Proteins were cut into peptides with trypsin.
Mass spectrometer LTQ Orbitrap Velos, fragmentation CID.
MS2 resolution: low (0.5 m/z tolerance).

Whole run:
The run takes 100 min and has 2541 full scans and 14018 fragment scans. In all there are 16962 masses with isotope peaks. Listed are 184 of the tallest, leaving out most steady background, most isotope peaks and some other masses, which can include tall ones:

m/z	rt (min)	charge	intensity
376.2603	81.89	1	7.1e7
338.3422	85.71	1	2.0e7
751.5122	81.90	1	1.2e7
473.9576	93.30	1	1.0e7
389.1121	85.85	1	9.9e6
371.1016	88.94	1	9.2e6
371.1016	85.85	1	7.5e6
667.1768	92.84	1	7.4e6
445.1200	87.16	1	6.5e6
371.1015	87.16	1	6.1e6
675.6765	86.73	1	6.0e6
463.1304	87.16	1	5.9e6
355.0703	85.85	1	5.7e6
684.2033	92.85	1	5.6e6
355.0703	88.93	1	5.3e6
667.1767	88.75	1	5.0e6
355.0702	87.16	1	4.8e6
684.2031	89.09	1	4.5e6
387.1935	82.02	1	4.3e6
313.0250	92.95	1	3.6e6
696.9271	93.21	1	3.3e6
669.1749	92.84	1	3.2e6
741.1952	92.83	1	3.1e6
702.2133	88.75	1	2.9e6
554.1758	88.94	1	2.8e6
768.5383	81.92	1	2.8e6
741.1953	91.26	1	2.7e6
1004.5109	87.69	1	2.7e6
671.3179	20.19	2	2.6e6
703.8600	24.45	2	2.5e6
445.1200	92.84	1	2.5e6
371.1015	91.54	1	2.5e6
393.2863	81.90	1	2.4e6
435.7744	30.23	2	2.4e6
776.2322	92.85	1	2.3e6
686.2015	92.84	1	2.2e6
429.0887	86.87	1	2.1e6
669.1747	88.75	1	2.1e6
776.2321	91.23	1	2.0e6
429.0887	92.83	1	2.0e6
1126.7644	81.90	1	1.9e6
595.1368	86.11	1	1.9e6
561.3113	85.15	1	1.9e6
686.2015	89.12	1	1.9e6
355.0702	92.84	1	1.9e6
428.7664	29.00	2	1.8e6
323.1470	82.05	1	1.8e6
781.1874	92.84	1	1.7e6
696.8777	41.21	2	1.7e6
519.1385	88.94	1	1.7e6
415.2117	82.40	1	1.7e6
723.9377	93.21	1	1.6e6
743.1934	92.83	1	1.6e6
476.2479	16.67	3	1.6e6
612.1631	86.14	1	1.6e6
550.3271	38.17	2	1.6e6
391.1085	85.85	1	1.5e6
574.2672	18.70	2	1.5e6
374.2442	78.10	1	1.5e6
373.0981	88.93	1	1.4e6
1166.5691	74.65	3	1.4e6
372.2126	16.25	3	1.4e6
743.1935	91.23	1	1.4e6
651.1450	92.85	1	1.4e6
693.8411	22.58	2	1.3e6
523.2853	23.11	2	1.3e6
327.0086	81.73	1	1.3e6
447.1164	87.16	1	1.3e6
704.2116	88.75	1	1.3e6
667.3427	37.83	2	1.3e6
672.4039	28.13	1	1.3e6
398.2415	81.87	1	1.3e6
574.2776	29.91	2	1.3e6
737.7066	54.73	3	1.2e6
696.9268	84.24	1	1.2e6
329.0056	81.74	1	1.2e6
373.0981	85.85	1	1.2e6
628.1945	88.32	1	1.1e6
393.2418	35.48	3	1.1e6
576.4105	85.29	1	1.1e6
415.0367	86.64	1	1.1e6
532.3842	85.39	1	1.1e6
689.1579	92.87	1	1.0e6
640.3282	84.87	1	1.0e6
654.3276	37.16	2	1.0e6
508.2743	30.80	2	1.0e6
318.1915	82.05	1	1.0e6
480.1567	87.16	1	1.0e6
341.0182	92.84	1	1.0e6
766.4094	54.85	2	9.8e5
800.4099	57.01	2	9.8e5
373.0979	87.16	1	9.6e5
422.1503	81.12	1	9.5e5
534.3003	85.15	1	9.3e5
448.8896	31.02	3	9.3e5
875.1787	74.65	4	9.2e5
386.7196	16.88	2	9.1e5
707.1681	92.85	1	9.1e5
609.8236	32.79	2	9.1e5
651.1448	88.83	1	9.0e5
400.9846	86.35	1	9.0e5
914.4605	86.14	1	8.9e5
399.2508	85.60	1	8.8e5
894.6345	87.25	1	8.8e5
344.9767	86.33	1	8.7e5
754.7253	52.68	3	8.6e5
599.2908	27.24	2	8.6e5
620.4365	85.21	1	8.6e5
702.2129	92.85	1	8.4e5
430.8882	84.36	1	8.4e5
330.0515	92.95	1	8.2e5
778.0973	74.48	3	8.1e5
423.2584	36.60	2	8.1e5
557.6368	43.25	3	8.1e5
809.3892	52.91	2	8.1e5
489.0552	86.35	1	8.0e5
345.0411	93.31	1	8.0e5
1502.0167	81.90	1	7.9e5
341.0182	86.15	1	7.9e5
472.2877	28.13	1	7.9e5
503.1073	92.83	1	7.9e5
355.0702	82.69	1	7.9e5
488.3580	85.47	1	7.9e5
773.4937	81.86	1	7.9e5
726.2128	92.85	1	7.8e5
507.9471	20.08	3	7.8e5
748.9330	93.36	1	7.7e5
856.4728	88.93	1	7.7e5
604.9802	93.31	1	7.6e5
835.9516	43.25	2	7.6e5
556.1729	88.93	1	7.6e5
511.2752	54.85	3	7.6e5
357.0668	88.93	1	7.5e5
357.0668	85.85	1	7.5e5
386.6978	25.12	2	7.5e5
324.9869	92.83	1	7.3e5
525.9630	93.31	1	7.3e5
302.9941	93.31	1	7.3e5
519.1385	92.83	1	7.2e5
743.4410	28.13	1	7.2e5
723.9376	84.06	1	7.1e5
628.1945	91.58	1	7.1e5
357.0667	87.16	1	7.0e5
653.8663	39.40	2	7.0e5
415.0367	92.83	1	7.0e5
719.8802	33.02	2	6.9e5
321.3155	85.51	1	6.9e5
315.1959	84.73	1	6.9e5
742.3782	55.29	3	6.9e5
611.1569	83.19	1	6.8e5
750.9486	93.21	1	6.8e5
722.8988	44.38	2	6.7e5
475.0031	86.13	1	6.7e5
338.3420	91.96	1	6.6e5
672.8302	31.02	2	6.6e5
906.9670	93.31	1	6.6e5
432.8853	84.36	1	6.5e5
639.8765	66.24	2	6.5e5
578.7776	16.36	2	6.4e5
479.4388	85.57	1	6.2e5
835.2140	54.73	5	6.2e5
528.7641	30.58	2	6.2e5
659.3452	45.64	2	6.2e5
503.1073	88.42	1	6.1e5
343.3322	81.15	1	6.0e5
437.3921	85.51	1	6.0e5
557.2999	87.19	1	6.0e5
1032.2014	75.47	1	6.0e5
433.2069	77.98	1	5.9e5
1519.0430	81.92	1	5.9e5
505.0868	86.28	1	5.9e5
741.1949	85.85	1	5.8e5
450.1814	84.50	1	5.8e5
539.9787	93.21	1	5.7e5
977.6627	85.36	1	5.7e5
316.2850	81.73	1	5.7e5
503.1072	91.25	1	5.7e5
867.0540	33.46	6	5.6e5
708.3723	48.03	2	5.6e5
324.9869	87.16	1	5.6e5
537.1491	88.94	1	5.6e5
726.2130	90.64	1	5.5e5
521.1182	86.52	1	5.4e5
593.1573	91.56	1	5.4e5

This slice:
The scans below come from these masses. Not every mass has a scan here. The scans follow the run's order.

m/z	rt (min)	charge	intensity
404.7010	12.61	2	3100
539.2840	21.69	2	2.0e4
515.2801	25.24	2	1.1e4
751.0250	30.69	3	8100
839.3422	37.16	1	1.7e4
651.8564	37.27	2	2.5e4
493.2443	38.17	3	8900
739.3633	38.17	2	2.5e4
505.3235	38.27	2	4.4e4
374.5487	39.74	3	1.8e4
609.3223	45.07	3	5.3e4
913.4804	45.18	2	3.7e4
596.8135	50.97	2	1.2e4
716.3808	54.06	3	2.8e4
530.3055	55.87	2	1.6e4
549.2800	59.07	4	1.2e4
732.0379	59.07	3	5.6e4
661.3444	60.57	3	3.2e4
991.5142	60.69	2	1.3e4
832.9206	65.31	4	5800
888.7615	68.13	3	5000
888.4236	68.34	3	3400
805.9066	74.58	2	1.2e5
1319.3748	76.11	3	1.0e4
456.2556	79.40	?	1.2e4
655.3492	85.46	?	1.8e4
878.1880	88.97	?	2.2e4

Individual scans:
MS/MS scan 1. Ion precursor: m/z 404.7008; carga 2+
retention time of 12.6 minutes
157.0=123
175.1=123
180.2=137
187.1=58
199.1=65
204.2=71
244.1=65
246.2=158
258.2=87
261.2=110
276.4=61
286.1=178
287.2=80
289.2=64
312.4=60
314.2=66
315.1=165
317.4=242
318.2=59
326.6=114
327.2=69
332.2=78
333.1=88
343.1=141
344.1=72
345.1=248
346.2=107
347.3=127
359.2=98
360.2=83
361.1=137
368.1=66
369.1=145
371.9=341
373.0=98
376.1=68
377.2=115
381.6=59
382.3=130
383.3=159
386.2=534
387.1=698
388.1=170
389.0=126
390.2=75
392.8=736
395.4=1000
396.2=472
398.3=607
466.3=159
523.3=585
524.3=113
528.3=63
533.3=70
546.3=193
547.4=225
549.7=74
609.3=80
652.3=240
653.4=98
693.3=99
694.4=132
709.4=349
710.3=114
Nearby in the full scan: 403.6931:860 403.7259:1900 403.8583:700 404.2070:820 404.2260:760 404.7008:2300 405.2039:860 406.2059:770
Possible sequences:
#1 VGEGGYAR (prob. 98%)
Matched peaks: {"y(1)": 175.1, "y(2)": 246.2, "y(4)": 466.3, "y(5)": 523.3, "y(6)": 652.3, "y(7)": 709.4, "b(3)": 286.1, "b(4)": 343.1, "b(5)-18": 382.3, "a(3)": 258.2, "parent-18^2": 395.4, "y(5)+i": 524.3, "y(6)+i": 653.4, "y(7)+i": 710.3}

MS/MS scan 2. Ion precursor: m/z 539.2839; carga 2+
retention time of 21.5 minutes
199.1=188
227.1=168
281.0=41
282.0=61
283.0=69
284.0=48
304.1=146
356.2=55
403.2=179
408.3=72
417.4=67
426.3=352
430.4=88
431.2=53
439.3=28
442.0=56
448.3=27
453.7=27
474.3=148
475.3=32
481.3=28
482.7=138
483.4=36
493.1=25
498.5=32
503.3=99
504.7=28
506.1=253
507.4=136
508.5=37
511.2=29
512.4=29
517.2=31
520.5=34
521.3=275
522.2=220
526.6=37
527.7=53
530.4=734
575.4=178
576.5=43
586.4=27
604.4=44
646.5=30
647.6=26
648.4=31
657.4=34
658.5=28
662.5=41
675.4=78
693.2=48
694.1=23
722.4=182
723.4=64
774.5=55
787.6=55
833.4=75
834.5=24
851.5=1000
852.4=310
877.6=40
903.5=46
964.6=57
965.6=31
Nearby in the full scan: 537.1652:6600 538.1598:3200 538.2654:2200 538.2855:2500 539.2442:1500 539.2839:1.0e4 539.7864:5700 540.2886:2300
Possible sequences:
#1 IIEM(ox)TAVER (prob. 99%)
Matched peaks: {"y(2)": 304.1, "y(3)": 403.2, "y(4)": 474.3, "y(5)": 575.4, "y(6)": 722.4, "y(7)": 851.5, "y(7)^2": 426.3, "y(8)": 964.6, "y(8)^2": 482.7, "b(2)": 227.1, "b(3)": 356.2, "b(4)": 503.3, "b(5)": 604.4, "b(6)": 675.4, "b(7)": 774.5, "b(8)": 903.5, "y(7)-18": 833.4, "b(5)-18": 586.4, "b(6)-18": 657.4, "a(2)": 199.1, "parent-18^2": 530.4, "y(5)+i": 576.5, "y(6)+i": 723.4, "y(7)-18+i": 834.5, "y(7)+i": 852.4, "y(8)+i": 965.6}

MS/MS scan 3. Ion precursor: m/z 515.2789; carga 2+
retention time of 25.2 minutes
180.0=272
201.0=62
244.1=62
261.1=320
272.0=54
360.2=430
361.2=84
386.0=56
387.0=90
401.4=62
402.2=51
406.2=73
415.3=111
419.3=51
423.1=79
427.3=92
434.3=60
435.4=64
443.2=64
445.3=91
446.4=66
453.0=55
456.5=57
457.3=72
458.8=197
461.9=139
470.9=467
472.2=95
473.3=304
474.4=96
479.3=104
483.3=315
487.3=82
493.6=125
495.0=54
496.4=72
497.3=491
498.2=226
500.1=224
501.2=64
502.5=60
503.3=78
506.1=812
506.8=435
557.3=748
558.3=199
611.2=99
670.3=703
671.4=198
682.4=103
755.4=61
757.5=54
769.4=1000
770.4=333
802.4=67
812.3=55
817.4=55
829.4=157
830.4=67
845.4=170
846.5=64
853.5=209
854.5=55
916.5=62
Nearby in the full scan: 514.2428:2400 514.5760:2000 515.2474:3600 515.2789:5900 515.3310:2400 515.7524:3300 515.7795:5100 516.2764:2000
Possible sequences:
#1 IM(ox)VIGGGPNR (prob. 99%)
Matched peaks: {"y(4)": 443.2, "y(5)": 500.1, "y(6)": 557.3, "y(7)": 670.3, "y(8)": 769.4, "y(9)": 916.5, "y(9)^2": 458.8, "b(2)": 261.1, "b(3)": 360.2, "b(4)": 473.3, "y(2)-17": 272.0, "a(4)": 445.3, "parent-18^2": 506.1, "b(3)+i": 361.2, "b(4)+i": 474.4, "y(5)+i": 501.2, "y(6)+i": 558.3, "y(7)+i": 671.4, "y(8)+i": 770.4}

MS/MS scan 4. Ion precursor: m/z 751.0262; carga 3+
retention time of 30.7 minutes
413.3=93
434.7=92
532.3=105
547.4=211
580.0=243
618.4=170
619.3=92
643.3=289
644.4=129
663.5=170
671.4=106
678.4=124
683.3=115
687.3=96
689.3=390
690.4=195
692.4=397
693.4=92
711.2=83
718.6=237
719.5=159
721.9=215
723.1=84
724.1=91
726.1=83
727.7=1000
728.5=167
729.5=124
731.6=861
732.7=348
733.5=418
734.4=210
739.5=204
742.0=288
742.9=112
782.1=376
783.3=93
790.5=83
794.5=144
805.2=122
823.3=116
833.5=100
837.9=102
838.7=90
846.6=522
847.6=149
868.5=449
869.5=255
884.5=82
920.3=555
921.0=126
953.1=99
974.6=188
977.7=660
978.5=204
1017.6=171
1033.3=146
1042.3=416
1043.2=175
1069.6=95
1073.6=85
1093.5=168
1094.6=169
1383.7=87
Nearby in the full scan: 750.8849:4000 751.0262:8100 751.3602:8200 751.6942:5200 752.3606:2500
Possible sequences:
#1 APEDFETPRDPQPQPAQEAK (prob. 99%)
Matched peaks: {"y(6)": 643.3, "y(8)": 868.5, "y(10)": 1093.5, "y(10)^2": 547.4, "y(13)^2": 731.6, "y(14)^2": 782.1, "y(15)^2": 846.6, "y(16)^2": 920.3, "y(17)^2": 977.7, "y(18)^2": 1042.3, "y(19)^3": 727.7, "b(4)": 413.3, "b(6)": 689.3, "b(7)": 790.5, "b(10)^2": 580.0, "b(12)": 1383.7, "b(12)^2": 692.4, "b(14)^2": 805.2, "b(17)^2": 953.1, "b(18)^2": 1017.6, "a(5)": 532.3, "y(12)^2 or b(12)-18^2": 683.3, "y(6)+i": 644.4, "b(6)+i": 690.4, "y(8)+i": 869.5}

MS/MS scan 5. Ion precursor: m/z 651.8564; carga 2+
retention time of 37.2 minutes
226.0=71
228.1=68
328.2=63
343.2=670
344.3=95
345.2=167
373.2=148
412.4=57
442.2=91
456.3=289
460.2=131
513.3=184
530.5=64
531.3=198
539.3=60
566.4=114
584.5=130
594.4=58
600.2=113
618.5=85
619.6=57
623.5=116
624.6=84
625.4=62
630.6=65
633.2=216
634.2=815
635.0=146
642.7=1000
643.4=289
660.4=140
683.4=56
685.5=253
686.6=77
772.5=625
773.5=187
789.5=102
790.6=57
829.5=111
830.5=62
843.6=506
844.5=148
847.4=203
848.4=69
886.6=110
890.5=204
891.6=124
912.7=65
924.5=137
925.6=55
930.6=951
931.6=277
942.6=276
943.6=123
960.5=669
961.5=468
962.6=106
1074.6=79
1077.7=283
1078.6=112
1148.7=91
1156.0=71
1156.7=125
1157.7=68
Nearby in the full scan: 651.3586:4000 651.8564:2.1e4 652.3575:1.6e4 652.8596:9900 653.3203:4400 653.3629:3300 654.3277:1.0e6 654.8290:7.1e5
Possible sequences:
#1 GPAFSASTQIPVK (prob. 99%)
Matched peaks: {"y(3)": 343.2, "y(4)": 456.3, "y(5)": 584.5, "y(6)": 685.5, "y(7)": 772.5, "y(8)": 843.6, "y(9)": 930.6, "y(10)": 1077.7, "y(10)^2": 539.3, "y(11)": 1148.7, "y(12)^2": 623.5, "b(3)": 226.0, "b(4)": 373.2, "b(5)": 460.2, "b(6)": 531.3, "b(7)": 618.5, "b(9)": 847.4, "b(10)": 960.5, "b(12)": 1156.7, "y(5)-18": 566.4, "y(9)-18": 912.7, "y(10)-18^2": 530.5, "b(5)-18": 442.2, "b(6)-18": 513.3, "b(9)-18": 829.5, "b(10)-18": 942.6, "a(4)": 345.2, "parent-18^2": 642.7, "y(6)+i": 686.6, "y(7)+i": 773.5, "y(8)+i": 844.5, "b(9)+i": 848.4, "y(9)+i": 931.6, "b(10)-18+i": 943.6, "b(10)+i": 961.5, "y(10)+i": 1078.6, "b(12)+i": 1157.7}

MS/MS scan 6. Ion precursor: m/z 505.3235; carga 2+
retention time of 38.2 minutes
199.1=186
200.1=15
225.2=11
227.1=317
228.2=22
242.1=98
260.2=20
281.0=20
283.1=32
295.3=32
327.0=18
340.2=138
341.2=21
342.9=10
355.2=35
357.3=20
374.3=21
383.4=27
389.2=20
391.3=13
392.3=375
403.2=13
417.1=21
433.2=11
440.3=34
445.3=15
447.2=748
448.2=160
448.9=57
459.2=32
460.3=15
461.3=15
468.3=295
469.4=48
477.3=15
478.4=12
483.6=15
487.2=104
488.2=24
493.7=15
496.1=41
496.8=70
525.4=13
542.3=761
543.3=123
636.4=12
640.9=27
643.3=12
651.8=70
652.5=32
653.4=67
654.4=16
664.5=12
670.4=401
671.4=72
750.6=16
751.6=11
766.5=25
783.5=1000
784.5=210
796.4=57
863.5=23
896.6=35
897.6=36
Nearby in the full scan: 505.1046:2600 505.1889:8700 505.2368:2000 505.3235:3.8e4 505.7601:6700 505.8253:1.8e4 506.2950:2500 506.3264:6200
Possible sequences:
#1 ILLQPANLK (prob. 99%)
Matched peaks: {"y(2)": 260.2, "y(3)": 374.3, "y(5)": 542.3, "y(6)": 670.4, "y(7)": 783.5, "y(7)^2": 392.3, "y(8)": 896.6, "y(8)^2": 448.9, "b(2)": 227.1, "b(3)": 340.2, "b(4)": 468.3, "b(8)": 863.5, "y(2)-18": 242.1, "y(6)-17": 653.4, "y(7)-17": 766.5, "a(2)": 199.1, "b(4)+i": 469.4, "y(5)+i": 543.3, "y(6)-17+i": 654.4, "y(6)+i": 671.4, "y(7)+i": 784.5}

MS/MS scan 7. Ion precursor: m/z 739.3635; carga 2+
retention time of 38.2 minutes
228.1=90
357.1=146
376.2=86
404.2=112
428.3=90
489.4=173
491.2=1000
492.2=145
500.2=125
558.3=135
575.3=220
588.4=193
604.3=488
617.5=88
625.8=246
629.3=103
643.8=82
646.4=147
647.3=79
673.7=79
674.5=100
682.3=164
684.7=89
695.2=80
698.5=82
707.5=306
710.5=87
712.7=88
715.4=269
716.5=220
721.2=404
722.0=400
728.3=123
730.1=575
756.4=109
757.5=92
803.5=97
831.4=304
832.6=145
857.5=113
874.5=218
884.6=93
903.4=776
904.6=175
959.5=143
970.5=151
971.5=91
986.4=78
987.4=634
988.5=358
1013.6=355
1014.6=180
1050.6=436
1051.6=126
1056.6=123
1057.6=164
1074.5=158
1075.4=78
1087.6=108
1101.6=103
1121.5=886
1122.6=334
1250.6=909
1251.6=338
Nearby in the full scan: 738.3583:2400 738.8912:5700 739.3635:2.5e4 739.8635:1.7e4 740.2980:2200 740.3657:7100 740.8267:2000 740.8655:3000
Possible sequences:
#1 NIEAM(ox)GLEISQEK (prob. 99%)
Matched peaks: {"y(3)": 404.2, "y(4)": 491.2, "y(5)": 604.3, "y(8)": 903.4, "y(9)": 1050.6, "y(10)": 1121.5, "y(11)": 1250.6, "y(11)^2": 625.8, "y(12)^2": 682.3, "b(2)": 228.1, "b(3)": 357.1, "b(4)": 428.3, "b(5)": 575.3, "b(8)": 874.5, "b(9)": 987.4, "b(10)": 1074.5, "y(6)-18": 715.4, "b(5)-17": 558.3, "b(7)-17": 728.3, "b(8)-17": 857.5, "b(9)-17": 970.5, "a(9)": 959.5, "parent-18^2": 730.1, "y(4)+i": 492.2, "y(8)+i": 904.6, "b(9)-17+i": 971.5, "b(9)+i": 988.5, "y(9)+i": 1051.6, "b(10)+i": 1075.4, "y(10)+i": 1122.6, "y(11)+i": 1251.6}

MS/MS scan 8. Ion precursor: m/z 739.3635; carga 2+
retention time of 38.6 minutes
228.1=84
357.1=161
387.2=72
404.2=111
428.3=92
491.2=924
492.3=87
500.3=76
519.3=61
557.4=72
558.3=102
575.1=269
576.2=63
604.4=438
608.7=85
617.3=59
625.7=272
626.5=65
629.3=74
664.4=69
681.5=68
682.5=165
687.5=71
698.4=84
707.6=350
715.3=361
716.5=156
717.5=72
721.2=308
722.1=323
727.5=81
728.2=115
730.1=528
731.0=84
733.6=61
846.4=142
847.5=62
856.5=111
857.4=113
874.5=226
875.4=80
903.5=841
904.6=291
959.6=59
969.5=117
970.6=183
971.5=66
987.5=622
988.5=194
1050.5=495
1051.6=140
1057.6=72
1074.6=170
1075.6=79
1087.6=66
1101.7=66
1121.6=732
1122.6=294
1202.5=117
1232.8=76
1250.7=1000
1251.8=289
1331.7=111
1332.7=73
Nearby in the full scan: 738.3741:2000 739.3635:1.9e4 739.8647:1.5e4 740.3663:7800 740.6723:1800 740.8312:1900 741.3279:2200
The same precursor as scan 7 and at about the same time. The peaks in common include scan 7's y(4), y(5), y(8), y(9), y(10), y(11), y(11)^2 and y(12)^2.
Possible sequences:
#1 NIEAM(ox)GLEISQEK (prob. 99%)
Matched peaks: {"y(3)": 404.2, "y(4)": 491.2, "y(5)": 604.4, "y(6)": 733.6, "y(7)": 846.4, "y(8)": 903.5, "y(9)": 1050.5, "y(10)": 1121.6, "y(11)": 1250.7, "y(11)^2": 625.7, "y(12)^2": 682.5, "b(2)": 228.1, "b(3)": 357.1, "b(4)": 428.3, "b(5)": 575.1, "b(8)": 874.5, "b(9)": 987.5, "b(10)": 1074.6, "b(11)": 1202.5, "b(12)": 1331.7, "y(3)-17": 387.2, "y(11)-18": 1232.8, "b(5)-18": 557.4, "b(5)-17": 558.3, "b(7)-18": 727.5, "b(7)-17": 728.2, "b(8)-17": 857.4, "b(9)-18": 969.5, "b(9)-17": 970.6, "b(10)-17": 1057.6, "a(9)": 959.6, "parent-18^2": 730.1, "y(4)+i": 492.3, "b(5)+i": 576.2, "y(7)+i": 847.5, "b(8)+i": 875.4, "y(8)+i": 904.6, "b(9)-17+i": 971.5, "b(9)+i": 988.5, "y(9)+i": 1051.6, "b(10)+i": 1075.6, "y(10)+i": 1122.6, "y(11)+i": 1251.8, "b(12)+i": 1332.7}

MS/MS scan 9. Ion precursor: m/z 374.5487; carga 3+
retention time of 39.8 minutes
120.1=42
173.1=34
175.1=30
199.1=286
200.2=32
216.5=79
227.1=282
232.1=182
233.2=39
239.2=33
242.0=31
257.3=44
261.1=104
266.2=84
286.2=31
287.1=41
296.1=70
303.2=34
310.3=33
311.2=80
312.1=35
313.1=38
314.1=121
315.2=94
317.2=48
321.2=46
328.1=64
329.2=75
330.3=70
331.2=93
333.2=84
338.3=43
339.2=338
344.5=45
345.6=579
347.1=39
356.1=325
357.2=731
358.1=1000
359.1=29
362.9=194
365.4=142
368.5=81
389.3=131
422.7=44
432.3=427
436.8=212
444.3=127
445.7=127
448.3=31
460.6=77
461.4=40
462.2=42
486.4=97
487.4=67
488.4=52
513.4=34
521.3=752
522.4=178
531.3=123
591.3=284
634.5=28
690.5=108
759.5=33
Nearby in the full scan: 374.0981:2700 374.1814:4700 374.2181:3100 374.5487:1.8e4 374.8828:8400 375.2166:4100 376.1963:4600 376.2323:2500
Possible sequences:
#1 KSDIFVSLGR (prob. 99%)
Matched peaks: {"y(1)": 175.1, "y(2)": 232.1, "y(4)": 432.3, "y(5)": 531.3, "y(5)^2": 266.2, "b(3)": 331.2, "b(4)": 444.3, "b(5)": 591.3, "b(6)": 690.5, "b(6)^2": 345.6, "b(7)^2": 389.3, "b(8)^2": 445.7, "b(2)-17": 199.1, "b(3)-18": 313.1, "b(3)-17": 314.1, "b(8)-18^2": 436.8, "a(3)": 303.2, "immonium F": 120.1}

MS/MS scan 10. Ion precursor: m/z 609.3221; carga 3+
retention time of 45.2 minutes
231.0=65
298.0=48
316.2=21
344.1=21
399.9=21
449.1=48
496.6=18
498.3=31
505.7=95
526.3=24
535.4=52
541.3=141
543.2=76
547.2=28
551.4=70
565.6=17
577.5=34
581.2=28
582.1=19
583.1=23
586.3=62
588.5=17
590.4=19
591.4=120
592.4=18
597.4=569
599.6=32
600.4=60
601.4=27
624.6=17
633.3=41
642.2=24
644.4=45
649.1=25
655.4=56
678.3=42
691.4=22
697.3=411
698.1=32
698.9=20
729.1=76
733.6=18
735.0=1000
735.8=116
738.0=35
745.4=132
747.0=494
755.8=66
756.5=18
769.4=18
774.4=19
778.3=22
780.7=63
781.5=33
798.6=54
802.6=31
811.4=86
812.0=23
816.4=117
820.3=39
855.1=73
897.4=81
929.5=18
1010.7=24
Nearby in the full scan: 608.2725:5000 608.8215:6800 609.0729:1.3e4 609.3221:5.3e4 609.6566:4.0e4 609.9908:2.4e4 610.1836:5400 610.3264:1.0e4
Possible sequences:
#1 VSEPLENQLATTPGIEK (prob. 99%)
Matched peaks: {"y(5)": 543.2, "y(6)": 644.4, "y(7)": 745.4, "y(8)": 816.4, "y(9)": 929.5, "y(11)^2": 586.3, "y(14)^2": 755.8, "y(15)^2": 820.3, "b(3)": 316.2, "b(6)": 655.4, "b(8)": 897.4, "b(8)^2": 449.1, "b(9)^2": 505.7, "b(10)^2": 541.3, "y(14)-18^2": 747.0, "y(15)-18^2": 811.4, "b(12)-18^2": 633.3}

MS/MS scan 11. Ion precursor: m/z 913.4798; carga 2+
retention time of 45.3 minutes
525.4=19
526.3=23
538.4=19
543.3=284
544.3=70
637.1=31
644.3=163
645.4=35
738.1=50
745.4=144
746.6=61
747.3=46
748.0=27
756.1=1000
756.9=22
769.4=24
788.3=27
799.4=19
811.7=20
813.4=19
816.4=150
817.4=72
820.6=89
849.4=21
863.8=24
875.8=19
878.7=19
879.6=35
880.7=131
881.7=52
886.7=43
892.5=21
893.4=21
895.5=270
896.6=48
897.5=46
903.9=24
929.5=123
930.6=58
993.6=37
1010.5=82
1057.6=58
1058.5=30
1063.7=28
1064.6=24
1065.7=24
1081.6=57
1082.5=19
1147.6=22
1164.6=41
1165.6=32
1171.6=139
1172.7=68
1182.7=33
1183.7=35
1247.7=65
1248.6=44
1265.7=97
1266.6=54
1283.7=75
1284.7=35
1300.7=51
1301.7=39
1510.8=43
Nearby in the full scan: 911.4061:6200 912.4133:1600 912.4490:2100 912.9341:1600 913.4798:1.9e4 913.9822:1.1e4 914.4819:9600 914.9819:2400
The same neutral mass as scan 10, in a different charge state and at about the same time. Shared peaks include that scan's y(5), y(6), y(7), y(8), y(9), y(14)^2 and y(15)^2.
Possible sequences:
#1 VSEPLENQLATTPGIEK (prob. 99%)
Matched peaks: {"y(5)": 543.3, "y(6)": 644.3, "y(7)": 745.4, "y(8)": 816.4, "y(9)": 929.5, "y(10)": 1057.6, "y(11)": 1171.6, "y(12)": 1300.7, "y(14)": 1510.8, "y(14)^2": 756.1, "y(15)^2": 820.6, "b(7)": 769.4, "b(9)": 1010.5, "b(10)": 1081.6, "b(11)": 1182.7, "y(8)-17": 799.4, "b(8)-18": 879.6, "b(10)-18": 1063.7, "b(11)-18": 1164.6, "b(12)-18": 1265.7, "y(5)+i": 544.3, "y(6)+i": 645.4, "y(7)+i": 746.6, "y(8)+i": 817.4, "y(9)+i": 930.6, "y(10)+i": 1058.5, "b(10)+i": 1082.5, "y(11)+i": 1172.7, "y(12)+i": 1301.7}

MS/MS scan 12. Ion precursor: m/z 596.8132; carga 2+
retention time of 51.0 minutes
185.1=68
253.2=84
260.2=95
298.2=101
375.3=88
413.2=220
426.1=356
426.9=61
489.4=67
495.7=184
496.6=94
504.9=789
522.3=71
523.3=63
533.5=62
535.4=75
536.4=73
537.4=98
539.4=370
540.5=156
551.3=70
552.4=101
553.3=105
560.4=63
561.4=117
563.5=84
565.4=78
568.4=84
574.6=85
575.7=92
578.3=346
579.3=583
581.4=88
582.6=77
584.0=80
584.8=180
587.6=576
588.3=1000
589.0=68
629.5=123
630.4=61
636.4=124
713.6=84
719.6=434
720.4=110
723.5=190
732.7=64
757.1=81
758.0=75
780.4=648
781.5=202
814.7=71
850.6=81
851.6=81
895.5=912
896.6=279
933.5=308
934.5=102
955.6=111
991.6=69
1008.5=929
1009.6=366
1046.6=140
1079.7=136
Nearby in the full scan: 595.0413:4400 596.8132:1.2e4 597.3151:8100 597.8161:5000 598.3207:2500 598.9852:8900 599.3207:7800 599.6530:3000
Possible sequences:
#1 IALDGSNFDIK (prob. 99%)
Matched peaks: {"y(2)": 260.2, "y(3)": 375.3, "y(4)": 522.3, "y(5)": 636.4, "y(6)": 723.5, "y(7)": 780.4, "y(8)": 895.5, "y(9)": 1008.5, "y(9)^2": 504.9, "y(10)": 1079.7, "b(2)": 185.1, "b(3)": 298.2, "b(4)": 413.2, "b(9)": 933.5, "b(10)": 1046.6, "y(9)-17": 991.6, "b(6)-18": 539.4, "parent-18^2": 587.6, "y(7)+i": 781.5, "y(8)+i": 896.6, "b(9)+i": 934.5, "y(9)+i": 1009.6}

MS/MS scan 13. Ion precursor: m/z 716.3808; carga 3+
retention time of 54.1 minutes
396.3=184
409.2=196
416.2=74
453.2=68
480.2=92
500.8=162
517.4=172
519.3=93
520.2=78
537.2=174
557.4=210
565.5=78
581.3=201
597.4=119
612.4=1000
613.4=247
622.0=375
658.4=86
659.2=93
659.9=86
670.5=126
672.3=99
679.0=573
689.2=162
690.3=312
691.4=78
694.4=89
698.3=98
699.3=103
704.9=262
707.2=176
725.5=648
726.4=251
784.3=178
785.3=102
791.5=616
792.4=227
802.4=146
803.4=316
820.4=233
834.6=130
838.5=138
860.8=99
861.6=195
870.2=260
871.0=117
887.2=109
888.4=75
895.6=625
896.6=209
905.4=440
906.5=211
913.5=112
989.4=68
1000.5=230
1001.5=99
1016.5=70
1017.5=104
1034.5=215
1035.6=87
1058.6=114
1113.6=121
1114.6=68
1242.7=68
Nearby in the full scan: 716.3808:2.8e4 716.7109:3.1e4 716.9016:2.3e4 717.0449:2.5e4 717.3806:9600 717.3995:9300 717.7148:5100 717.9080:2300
Possible sequences:
#1 GLM(ox)AKPSGEIIENPITASFR (prob. 90%)
Matched peaks: {"y(3)": 409.2, "y(4)": 480.2, "y(5)": 581.3, "y(6)": 694.4, "y(7)": 791.5, "y(7)^2": 396.3, "y(8)": 905.4, "y(8)^2": 453.2, "y(9)": 1034.5, "y(18)^2": 989.4, "b(5)": 517.4, "b(10)": 1000.5, "b(10)^2": 500.8, "b(11)": 1113.6, "b(11)^2": 557.4, "b(12)^2": 622.0, "b(13)^2": 679.0, "b(16)^2": 834.6, "b(17)^2": 870.2, "b(18)^2": 913.5, "y(9)-18": 1016.5, "y(10)-18^2": 565.5, "y(7)+i": 792.4, "y(8)+i": 906.5, "b(10)+i": 1001.5, "y(9)+i": 1035.6, "b(11)+i": 1114.6}

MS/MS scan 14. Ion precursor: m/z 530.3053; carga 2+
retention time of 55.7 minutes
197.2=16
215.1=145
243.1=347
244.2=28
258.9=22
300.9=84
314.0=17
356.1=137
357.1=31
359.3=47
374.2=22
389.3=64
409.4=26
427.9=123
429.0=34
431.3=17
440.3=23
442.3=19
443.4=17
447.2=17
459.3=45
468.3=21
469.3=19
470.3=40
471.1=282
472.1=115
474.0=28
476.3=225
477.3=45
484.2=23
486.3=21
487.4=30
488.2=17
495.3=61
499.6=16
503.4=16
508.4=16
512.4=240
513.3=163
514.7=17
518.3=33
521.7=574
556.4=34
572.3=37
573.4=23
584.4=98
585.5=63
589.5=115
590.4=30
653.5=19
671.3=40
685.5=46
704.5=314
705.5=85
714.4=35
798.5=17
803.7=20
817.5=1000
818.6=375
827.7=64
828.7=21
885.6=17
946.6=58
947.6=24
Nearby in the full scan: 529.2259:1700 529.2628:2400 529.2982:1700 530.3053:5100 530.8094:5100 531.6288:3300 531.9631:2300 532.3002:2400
Possible sequences:
#1 IELDLSTLR (prob. 99%)
Matched peaks: {"y(3)": 389.3, "y(4)": 476.3, "y(5)": 589.5, "y(6)": 704.5, "y(7)": 817.5, "y(7)^2": 409.4, "y(8)": 946.6, "y(8)^2": 474.0, "b(2)": 243.1, "b(3)": 356.1, "b(4)": 471.1, "b(5)": 584.4, "b(6)": 671.3, "y(4)-17": 459.3, "y(5)-17": 572.3, "a(2)": 215.1, "a(5)": 556.4, "parent-18^2": 521.7, "b(3)+i": 357.1, "b(4)+i": 472.1, "y(4)+i": 477.3, "y(5)+i": 590.4, "y(6)+i": 705.5, "y(7)+i": 818.6, "y(8)+i": 947.6}

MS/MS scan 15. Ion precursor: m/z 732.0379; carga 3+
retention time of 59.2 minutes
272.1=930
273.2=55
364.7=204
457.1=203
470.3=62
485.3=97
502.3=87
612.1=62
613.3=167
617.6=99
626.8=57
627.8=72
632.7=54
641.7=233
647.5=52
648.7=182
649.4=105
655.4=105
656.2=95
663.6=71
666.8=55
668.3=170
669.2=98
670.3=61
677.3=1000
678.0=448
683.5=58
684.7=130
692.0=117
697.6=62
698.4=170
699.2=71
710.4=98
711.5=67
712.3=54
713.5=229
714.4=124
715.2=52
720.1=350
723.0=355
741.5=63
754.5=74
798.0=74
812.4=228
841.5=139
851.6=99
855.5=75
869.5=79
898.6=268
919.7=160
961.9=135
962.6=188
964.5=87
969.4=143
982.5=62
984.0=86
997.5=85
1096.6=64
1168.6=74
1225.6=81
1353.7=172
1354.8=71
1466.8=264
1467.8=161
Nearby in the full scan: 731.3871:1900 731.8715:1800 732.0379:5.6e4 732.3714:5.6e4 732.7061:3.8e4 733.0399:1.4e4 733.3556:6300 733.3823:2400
Possible sequences:
#1 AADVGADLVGKVEAGIPEDDPR (prob. 99%)
Matched peaks: {"y(2)": 272.1, "y(4)": 502.3, "y(6)^2": 364.7, "y(7)": 841.5, "y(8)": 898.6, "y(9)": 969.4, "y(12)^2": 663.6, "y(13)^2": 692.0, "y(14)^2": 741.5, "y(15)^2": 798.0, "y(16)^2": 855.5, "y(18)^2": 919.7, "b(8)": 713.5, "b(9)": 812.4, "b(10)": 869.5, "b(11)": 997.5, "b(12)": 1096.6, "b(13)": 1225.6, "b(14)^2": 648.7, "b(15)": 1353.7, "b(15)^2": 677.3, "b(16)": 1466.8, "b(20)^2": 961.9, "y(6)-18": 710.4, "b(10)-18": 851.6, "b(13)^2 or y(5)-18": 613.3, "b(8)+i": 714.4, "b(15)+i": 1354.8, "b(16)+i": 1467.8}

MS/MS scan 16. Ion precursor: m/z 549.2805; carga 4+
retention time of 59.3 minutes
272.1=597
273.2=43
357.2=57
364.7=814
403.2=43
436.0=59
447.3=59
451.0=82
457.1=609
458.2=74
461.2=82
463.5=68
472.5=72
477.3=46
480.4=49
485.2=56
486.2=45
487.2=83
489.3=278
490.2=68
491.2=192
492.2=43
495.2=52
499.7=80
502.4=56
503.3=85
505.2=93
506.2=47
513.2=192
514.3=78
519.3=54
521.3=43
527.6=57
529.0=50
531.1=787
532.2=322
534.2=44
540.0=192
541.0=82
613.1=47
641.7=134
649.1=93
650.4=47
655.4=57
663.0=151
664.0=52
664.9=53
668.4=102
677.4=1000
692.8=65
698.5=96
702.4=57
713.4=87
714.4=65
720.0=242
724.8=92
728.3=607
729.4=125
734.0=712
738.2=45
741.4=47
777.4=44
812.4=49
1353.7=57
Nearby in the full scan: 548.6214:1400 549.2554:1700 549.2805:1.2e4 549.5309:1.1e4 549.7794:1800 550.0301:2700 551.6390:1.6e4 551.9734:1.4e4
The same neutral mass as scan 15, in a different charge state and at about the same time. The peaks in common include scan 15's b(9), b(14)^2, b(15), b(15)^2, y(2), y(4), y(6)^2 and y(14)^2.
Possible sequences:
#1 AADVGADLVGKVEAGIPEDDPR (prob. 99%)
Matched peaks: {"y(2)": 272.1, "y(4)": 502.4, "y(6)": 728.3, "y(6)^2": 364.7, "y(14)^2": 741.4, "b(4)": 357.2, "b(8)": 713.4, "b(9)": 812.4, "b(11)^2": 499.7, "b(14)^2": 649.1, "b(15)": 1353.7, "b(15)^2": 677.4, "b(16)^2": 734.0, "b(12)-18^2": 540.0, "b(15)-18^2": 668.4, "b(16)-18^2": 724.8, "a(6)": 457.1, "y(6)+i": 729.4}

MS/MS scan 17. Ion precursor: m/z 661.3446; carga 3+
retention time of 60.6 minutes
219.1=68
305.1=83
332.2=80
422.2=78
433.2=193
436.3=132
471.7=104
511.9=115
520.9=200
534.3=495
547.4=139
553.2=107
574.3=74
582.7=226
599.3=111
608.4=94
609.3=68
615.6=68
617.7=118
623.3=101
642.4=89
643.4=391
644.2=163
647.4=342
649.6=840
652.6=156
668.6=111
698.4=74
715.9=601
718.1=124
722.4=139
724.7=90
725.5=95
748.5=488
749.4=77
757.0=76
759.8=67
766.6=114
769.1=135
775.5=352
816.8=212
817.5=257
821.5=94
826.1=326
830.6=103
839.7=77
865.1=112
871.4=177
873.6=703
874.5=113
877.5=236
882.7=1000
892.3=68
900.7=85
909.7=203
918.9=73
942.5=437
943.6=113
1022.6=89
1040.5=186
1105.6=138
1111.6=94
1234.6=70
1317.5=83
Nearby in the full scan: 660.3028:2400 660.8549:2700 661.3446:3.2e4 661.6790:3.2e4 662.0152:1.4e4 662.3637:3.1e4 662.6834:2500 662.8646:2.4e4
Possible sequences:
#1 AFINTNPLAYETITQSAK (prob. 99%)
Matched peaks: {"y(3)": 305.1, "y(4)": 433.2, "y(5)": 534.3, "y(6)": 647.4, "y(7)": 748.5, "y(8)": 877.5, "y(9)": 1040.5, "y(9)^2": 520.9, "y(10)": 1111.6, "y(14)^2": 769.1, "y(15)^2": 826.1, "y(16)^2": 882.7, "b(2)": 219.1, "b(3)": 332.2, "b(8)": 871.4, "b(8)^2": 436.3, "b(9)": 942.5, "b(9)^2": 471.7, "b(10)": 1105.6, "b(10)^2": 553.2, "b(11)": 1234.6, "b(11)^2": 617.7, "b(12)^2": 668.6, "b(14)^2": 775.5, "b(15)^2": 839.7, "b(17)^2": 918.9, "y(9)-18^2": 511.9, "y(12)-18^2": 652.6, "y(14)-18^2": 759.8, "b(6)-18": 643.4, "b(13)-18^2": 715.9, "b(14)-18^2": 766.6, "b(15)-18^2": 830.6, "b(5) or y(10)-18^2": 547.4, "y(16)-18^2 or b(16)-18^2": 873.6, "b(6)-18+i": 644.2, "y(7)+i": 749.4, "b(9)+i": 943.6}

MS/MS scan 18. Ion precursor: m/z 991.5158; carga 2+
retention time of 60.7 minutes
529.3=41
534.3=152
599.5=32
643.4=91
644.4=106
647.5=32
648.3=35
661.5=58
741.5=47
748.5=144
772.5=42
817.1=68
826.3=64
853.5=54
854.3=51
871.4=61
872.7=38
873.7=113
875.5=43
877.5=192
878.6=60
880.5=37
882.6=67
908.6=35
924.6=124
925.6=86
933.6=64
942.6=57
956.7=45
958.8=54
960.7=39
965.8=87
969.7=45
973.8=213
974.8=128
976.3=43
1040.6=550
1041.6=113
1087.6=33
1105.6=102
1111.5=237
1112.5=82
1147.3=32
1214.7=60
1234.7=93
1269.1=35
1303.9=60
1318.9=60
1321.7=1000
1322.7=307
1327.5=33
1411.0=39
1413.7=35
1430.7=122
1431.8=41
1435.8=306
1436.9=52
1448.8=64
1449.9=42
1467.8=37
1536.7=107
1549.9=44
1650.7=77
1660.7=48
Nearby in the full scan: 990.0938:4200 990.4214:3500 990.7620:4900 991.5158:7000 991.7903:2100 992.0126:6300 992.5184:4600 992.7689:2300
Same neutral mass as scan 17, in a different charge state and at about the same time. Shared peaks include scan 17's b(11), y(5), y(6), y(7), y(8), y(9), y(10) and y(16)^2.
Possible sequences:
#1 AFINTNPLAYETITQSAK (prob. 99%)
Matched peaks: {"y(5)": 534.3, "y(6)": 647.5, "y(7)": 748.5, "y(8)": 877.5, "y(9)": 1040.6, "y(10)": 1111.5, "y(12)": 1321.7, "y(13)": 1435.8, "y(14)": 1536.7, "y(16)^2": 882.6, "b(9)": 942.6, "b(10)": 1105.6, "b(11)": 1234.7, "b(13)": 1448.8, "b(14)": 1549.9, "y(16)-18^2": 873.7, "b(5)-18": 529.3, "b(6)-18": 643.4, "b(6)-17": 644.4, "b(7)-17": 741.5, "b(8)-18": 853.5, "b(9)-18": 924.6, "b(10)-18": 1087.6, "b(13)-18": 1430.7, "y(8)+i": 878.6, "b(9)-18+i": 925.6, "y(9)+i": 1041.6, "y(10)+i": 1112.5, "y(12)+i": 1322.7, "y(13)+i": 1436.9, "b(13)+i": 1449.9}

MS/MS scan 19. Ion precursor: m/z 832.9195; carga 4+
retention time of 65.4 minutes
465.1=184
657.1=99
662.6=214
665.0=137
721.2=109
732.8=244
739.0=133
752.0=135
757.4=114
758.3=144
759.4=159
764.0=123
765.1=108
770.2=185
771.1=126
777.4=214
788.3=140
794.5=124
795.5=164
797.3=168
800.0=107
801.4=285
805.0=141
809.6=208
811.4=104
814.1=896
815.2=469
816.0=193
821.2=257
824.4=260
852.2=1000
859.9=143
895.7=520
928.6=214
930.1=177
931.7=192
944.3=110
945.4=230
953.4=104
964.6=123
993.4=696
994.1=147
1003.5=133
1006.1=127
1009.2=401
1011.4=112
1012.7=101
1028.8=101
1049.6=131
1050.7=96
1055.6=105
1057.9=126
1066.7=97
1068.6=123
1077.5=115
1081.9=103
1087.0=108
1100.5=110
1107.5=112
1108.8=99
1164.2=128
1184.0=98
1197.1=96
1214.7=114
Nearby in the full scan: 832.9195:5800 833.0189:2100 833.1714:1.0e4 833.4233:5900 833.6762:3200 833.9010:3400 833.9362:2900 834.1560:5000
Possible sequences:
#1 AEVLN(deam)GGQGSVSIVGAVSPAGGDFTEPVTQNTLR (prob. 65%)
Matched peaks: {"y(8)": 928.6, "y(16)^2": 852.2, "y(17)^2": 895.7, "y(20)^2": 1009.2, "b(12)": 1100.5, "b(18)^2": 814.1, "b(23)^2": 1012.7}

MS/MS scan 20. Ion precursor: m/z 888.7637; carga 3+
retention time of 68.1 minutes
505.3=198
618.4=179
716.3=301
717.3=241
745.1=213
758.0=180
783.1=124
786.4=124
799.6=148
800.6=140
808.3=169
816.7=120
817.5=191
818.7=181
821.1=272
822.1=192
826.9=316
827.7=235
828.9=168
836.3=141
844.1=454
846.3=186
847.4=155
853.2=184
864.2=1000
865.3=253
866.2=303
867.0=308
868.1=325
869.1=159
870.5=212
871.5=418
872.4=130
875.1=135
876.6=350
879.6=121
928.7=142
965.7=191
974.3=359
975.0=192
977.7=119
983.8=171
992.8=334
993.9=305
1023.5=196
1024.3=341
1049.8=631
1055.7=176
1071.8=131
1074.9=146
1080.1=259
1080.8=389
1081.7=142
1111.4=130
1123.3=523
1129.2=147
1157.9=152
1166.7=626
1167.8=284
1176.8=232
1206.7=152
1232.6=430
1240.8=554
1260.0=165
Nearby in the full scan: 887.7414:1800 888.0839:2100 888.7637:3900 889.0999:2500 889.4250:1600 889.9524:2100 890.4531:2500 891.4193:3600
Possible sequences:
#1 ALFSFLEEHTGPQDNIM(ox)VINDEK as its M+1 isotope (prob. 99%)
Matched peaks: {"y(4)": 505.3, "y(5)": 618.4, "y(12)^2": 716.3, "y(13)^2": 745.1, "y(16)^2": 928.7, "y(17)^2": 992.8, "y(18)^2": 1049.8, "y(19)^2": 1123.3, "y(20)^2": 1166.7, "b(7)": 808.3, "b(11)": 1232.6, "b(15)^2": 844.1, "b(17)^2": 974.3, "b(18)^2": 1023.5, "b(19)^2": 1080.1, "y(7)-18": 846.3, "y(7) or y(15)^2": 864.2}

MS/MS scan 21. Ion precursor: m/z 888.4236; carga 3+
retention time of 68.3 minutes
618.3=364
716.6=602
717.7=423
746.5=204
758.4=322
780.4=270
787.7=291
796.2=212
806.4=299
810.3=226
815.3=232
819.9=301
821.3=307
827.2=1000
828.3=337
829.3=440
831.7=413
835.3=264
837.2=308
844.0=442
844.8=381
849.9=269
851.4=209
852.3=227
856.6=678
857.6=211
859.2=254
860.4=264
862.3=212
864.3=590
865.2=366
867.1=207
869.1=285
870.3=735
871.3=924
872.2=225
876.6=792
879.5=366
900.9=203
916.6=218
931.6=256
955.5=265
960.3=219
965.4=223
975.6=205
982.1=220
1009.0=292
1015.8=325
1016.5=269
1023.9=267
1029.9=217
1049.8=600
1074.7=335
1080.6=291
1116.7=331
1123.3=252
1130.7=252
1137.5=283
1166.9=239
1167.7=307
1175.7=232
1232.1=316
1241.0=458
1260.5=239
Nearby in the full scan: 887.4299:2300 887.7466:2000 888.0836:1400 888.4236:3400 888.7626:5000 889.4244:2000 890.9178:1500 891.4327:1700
Possible sequences:
#1 ALFSFLEEHTGPQDNIM(ox)VINDEK (prob. 98%)
Matched peaks: {"y(5)": 618.3, "y(12)^2": 716.6, "y(18)^2": 1049.8, "y(19)^2": 1123.3, "y(20)^2": 1166.9, "b(9)": 1074.7, "b(10)": 1175.7, "b(15)^2": 844.0, "b(18)^2": 1023.9, "y(7) or y(15)^2": 864.3}

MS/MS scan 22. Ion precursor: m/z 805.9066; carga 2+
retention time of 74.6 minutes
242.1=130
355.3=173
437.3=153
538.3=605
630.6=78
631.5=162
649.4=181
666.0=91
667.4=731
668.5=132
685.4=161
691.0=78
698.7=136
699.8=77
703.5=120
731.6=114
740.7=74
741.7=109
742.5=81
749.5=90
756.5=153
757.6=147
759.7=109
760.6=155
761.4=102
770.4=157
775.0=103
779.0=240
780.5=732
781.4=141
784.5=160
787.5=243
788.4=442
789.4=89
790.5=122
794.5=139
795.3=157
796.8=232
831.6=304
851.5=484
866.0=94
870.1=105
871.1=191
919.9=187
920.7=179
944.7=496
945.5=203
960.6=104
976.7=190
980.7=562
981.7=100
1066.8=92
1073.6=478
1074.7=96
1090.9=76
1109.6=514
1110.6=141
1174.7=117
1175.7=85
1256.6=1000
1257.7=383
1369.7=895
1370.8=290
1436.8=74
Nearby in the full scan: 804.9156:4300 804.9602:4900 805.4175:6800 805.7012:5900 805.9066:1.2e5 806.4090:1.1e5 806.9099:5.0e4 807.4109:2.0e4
Possible sequences:
#1 IQIFEEAIETFDR (prob. 99%)
Matched peaks: {"y(3)": 437.3, "y(4)": 538.3, "y(5)": 667.4, "y(6)": 780.5, "y(7)": 851.5, "y(8)": 980.7, "y(9)": 1109.6, "y(10)": 1256.6, "y(11)": 1369.7, "y(11)^2": 685.4, "y(12)^2": 749.5, "b(3)": 355.3, "b(5)": 631.5, "b(6)": 760.6, "b(7)": 831.6, "b(8)": 944.7, "b(9)": 1073.6, "b(10)": 1174.7, "b(12)": 1436.8, "y(5)-18": 649.4, "y(12)-18^2": 740.7, "y(5)+i": 668.5, "y(6)+i": 781.4, "b(8)+i": 945.5, "y(8)+i": 981.7, "b(9)+i": 1074.7, "y(9)+i": 1110.6, "b(10)+i": 1175.7, "y(10)+i": 1257.7, "y(11)+i": 1370.8}

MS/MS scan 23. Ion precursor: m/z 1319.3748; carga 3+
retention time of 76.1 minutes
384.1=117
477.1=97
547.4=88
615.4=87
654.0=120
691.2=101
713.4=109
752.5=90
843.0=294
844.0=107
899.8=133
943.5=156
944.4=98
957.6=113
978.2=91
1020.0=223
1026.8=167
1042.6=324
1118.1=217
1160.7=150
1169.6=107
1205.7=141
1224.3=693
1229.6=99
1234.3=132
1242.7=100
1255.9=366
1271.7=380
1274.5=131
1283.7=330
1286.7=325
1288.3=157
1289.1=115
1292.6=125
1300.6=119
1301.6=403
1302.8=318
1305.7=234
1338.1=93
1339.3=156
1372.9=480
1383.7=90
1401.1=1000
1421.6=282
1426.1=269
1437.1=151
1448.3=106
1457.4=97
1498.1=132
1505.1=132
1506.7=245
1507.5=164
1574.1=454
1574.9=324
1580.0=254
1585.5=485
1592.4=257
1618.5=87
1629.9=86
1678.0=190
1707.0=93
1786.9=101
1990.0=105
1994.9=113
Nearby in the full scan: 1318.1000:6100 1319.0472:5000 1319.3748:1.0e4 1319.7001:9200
Possible sequences:
#1 ALTPLSILPLPLEAYHGYDSLATFVGTAVTPVDADVAR as its M+2 isotope (prob. 70%)
Matched peaks: {"y(9)": 943.5, "y(10)": 1042.6, "y(13)": 1271.7, "y(31)^2": 1629.9, "b(12)": 1229.6, "b(12)^2": 615.4, "b(24)^2": 1292.6, "b(27)^2": 1421.6, "b(29)^2": 1506.7, "b(24)-18^2": 1283.7, "b(17) or y(34)^2": 1786.9, "y(9)+i": 944.4}

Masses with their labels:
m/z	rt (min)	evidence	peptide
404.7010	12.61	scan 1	VGEGGYAR
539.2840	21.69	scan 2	IIEM(ox)TAVER
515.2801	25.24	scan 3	IM(ox)VIGGGPNR
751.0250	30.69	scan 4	APEDFETPRDPQPQPAQEAK
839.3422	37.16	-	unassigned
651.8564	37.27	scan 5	GPAFSASTQIPVK
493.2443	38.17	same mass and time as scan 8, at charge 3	NIEAM(ox)GLEISQEK
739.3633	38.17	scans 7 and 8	NIEAM(ox)GLEISQEK
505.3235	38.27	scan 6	ILLQPANLK
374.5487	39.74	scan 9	KSDIFVSLGR
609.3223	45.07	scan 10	VSEPLENQLATTPGIEK
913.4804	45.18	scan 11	VSEPLENQLATTPGIEK
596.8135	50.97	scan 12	IALDGSNFDIK
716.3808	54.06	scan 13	GLM(ox)AKPSGEIIENPITASFR
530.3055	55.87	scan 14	IELDLSTLR
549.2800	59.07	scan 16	AADVGADLVGKVEAGIPEDDPR
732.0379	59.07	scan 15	AADVGADLVGKVEAGIPEDDPR
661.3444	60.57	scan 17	AFINTNPLAYETITQSAK
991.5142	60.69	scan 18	AFINTNPLAYETITQSAK
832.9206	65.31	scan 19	AEVLN(deam)GGQGSVSIVGAVSPAGGDFTEPVTQNTLR (uncertain)
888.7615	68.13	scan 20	ALFSFLEEHTGPQDNIM(ox)VINDEK as its M+1 isotope
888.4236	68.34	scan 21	ALFSFLEEHTGPQDNIM(ox)VINDEK
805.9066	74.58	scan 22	IQIFEEAIETFDR
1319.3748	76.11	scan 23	ALTPLSILPLPLEAYHGYDSLATFVGTAVTPVDADVAR as its M+2 isotope (uncertain)
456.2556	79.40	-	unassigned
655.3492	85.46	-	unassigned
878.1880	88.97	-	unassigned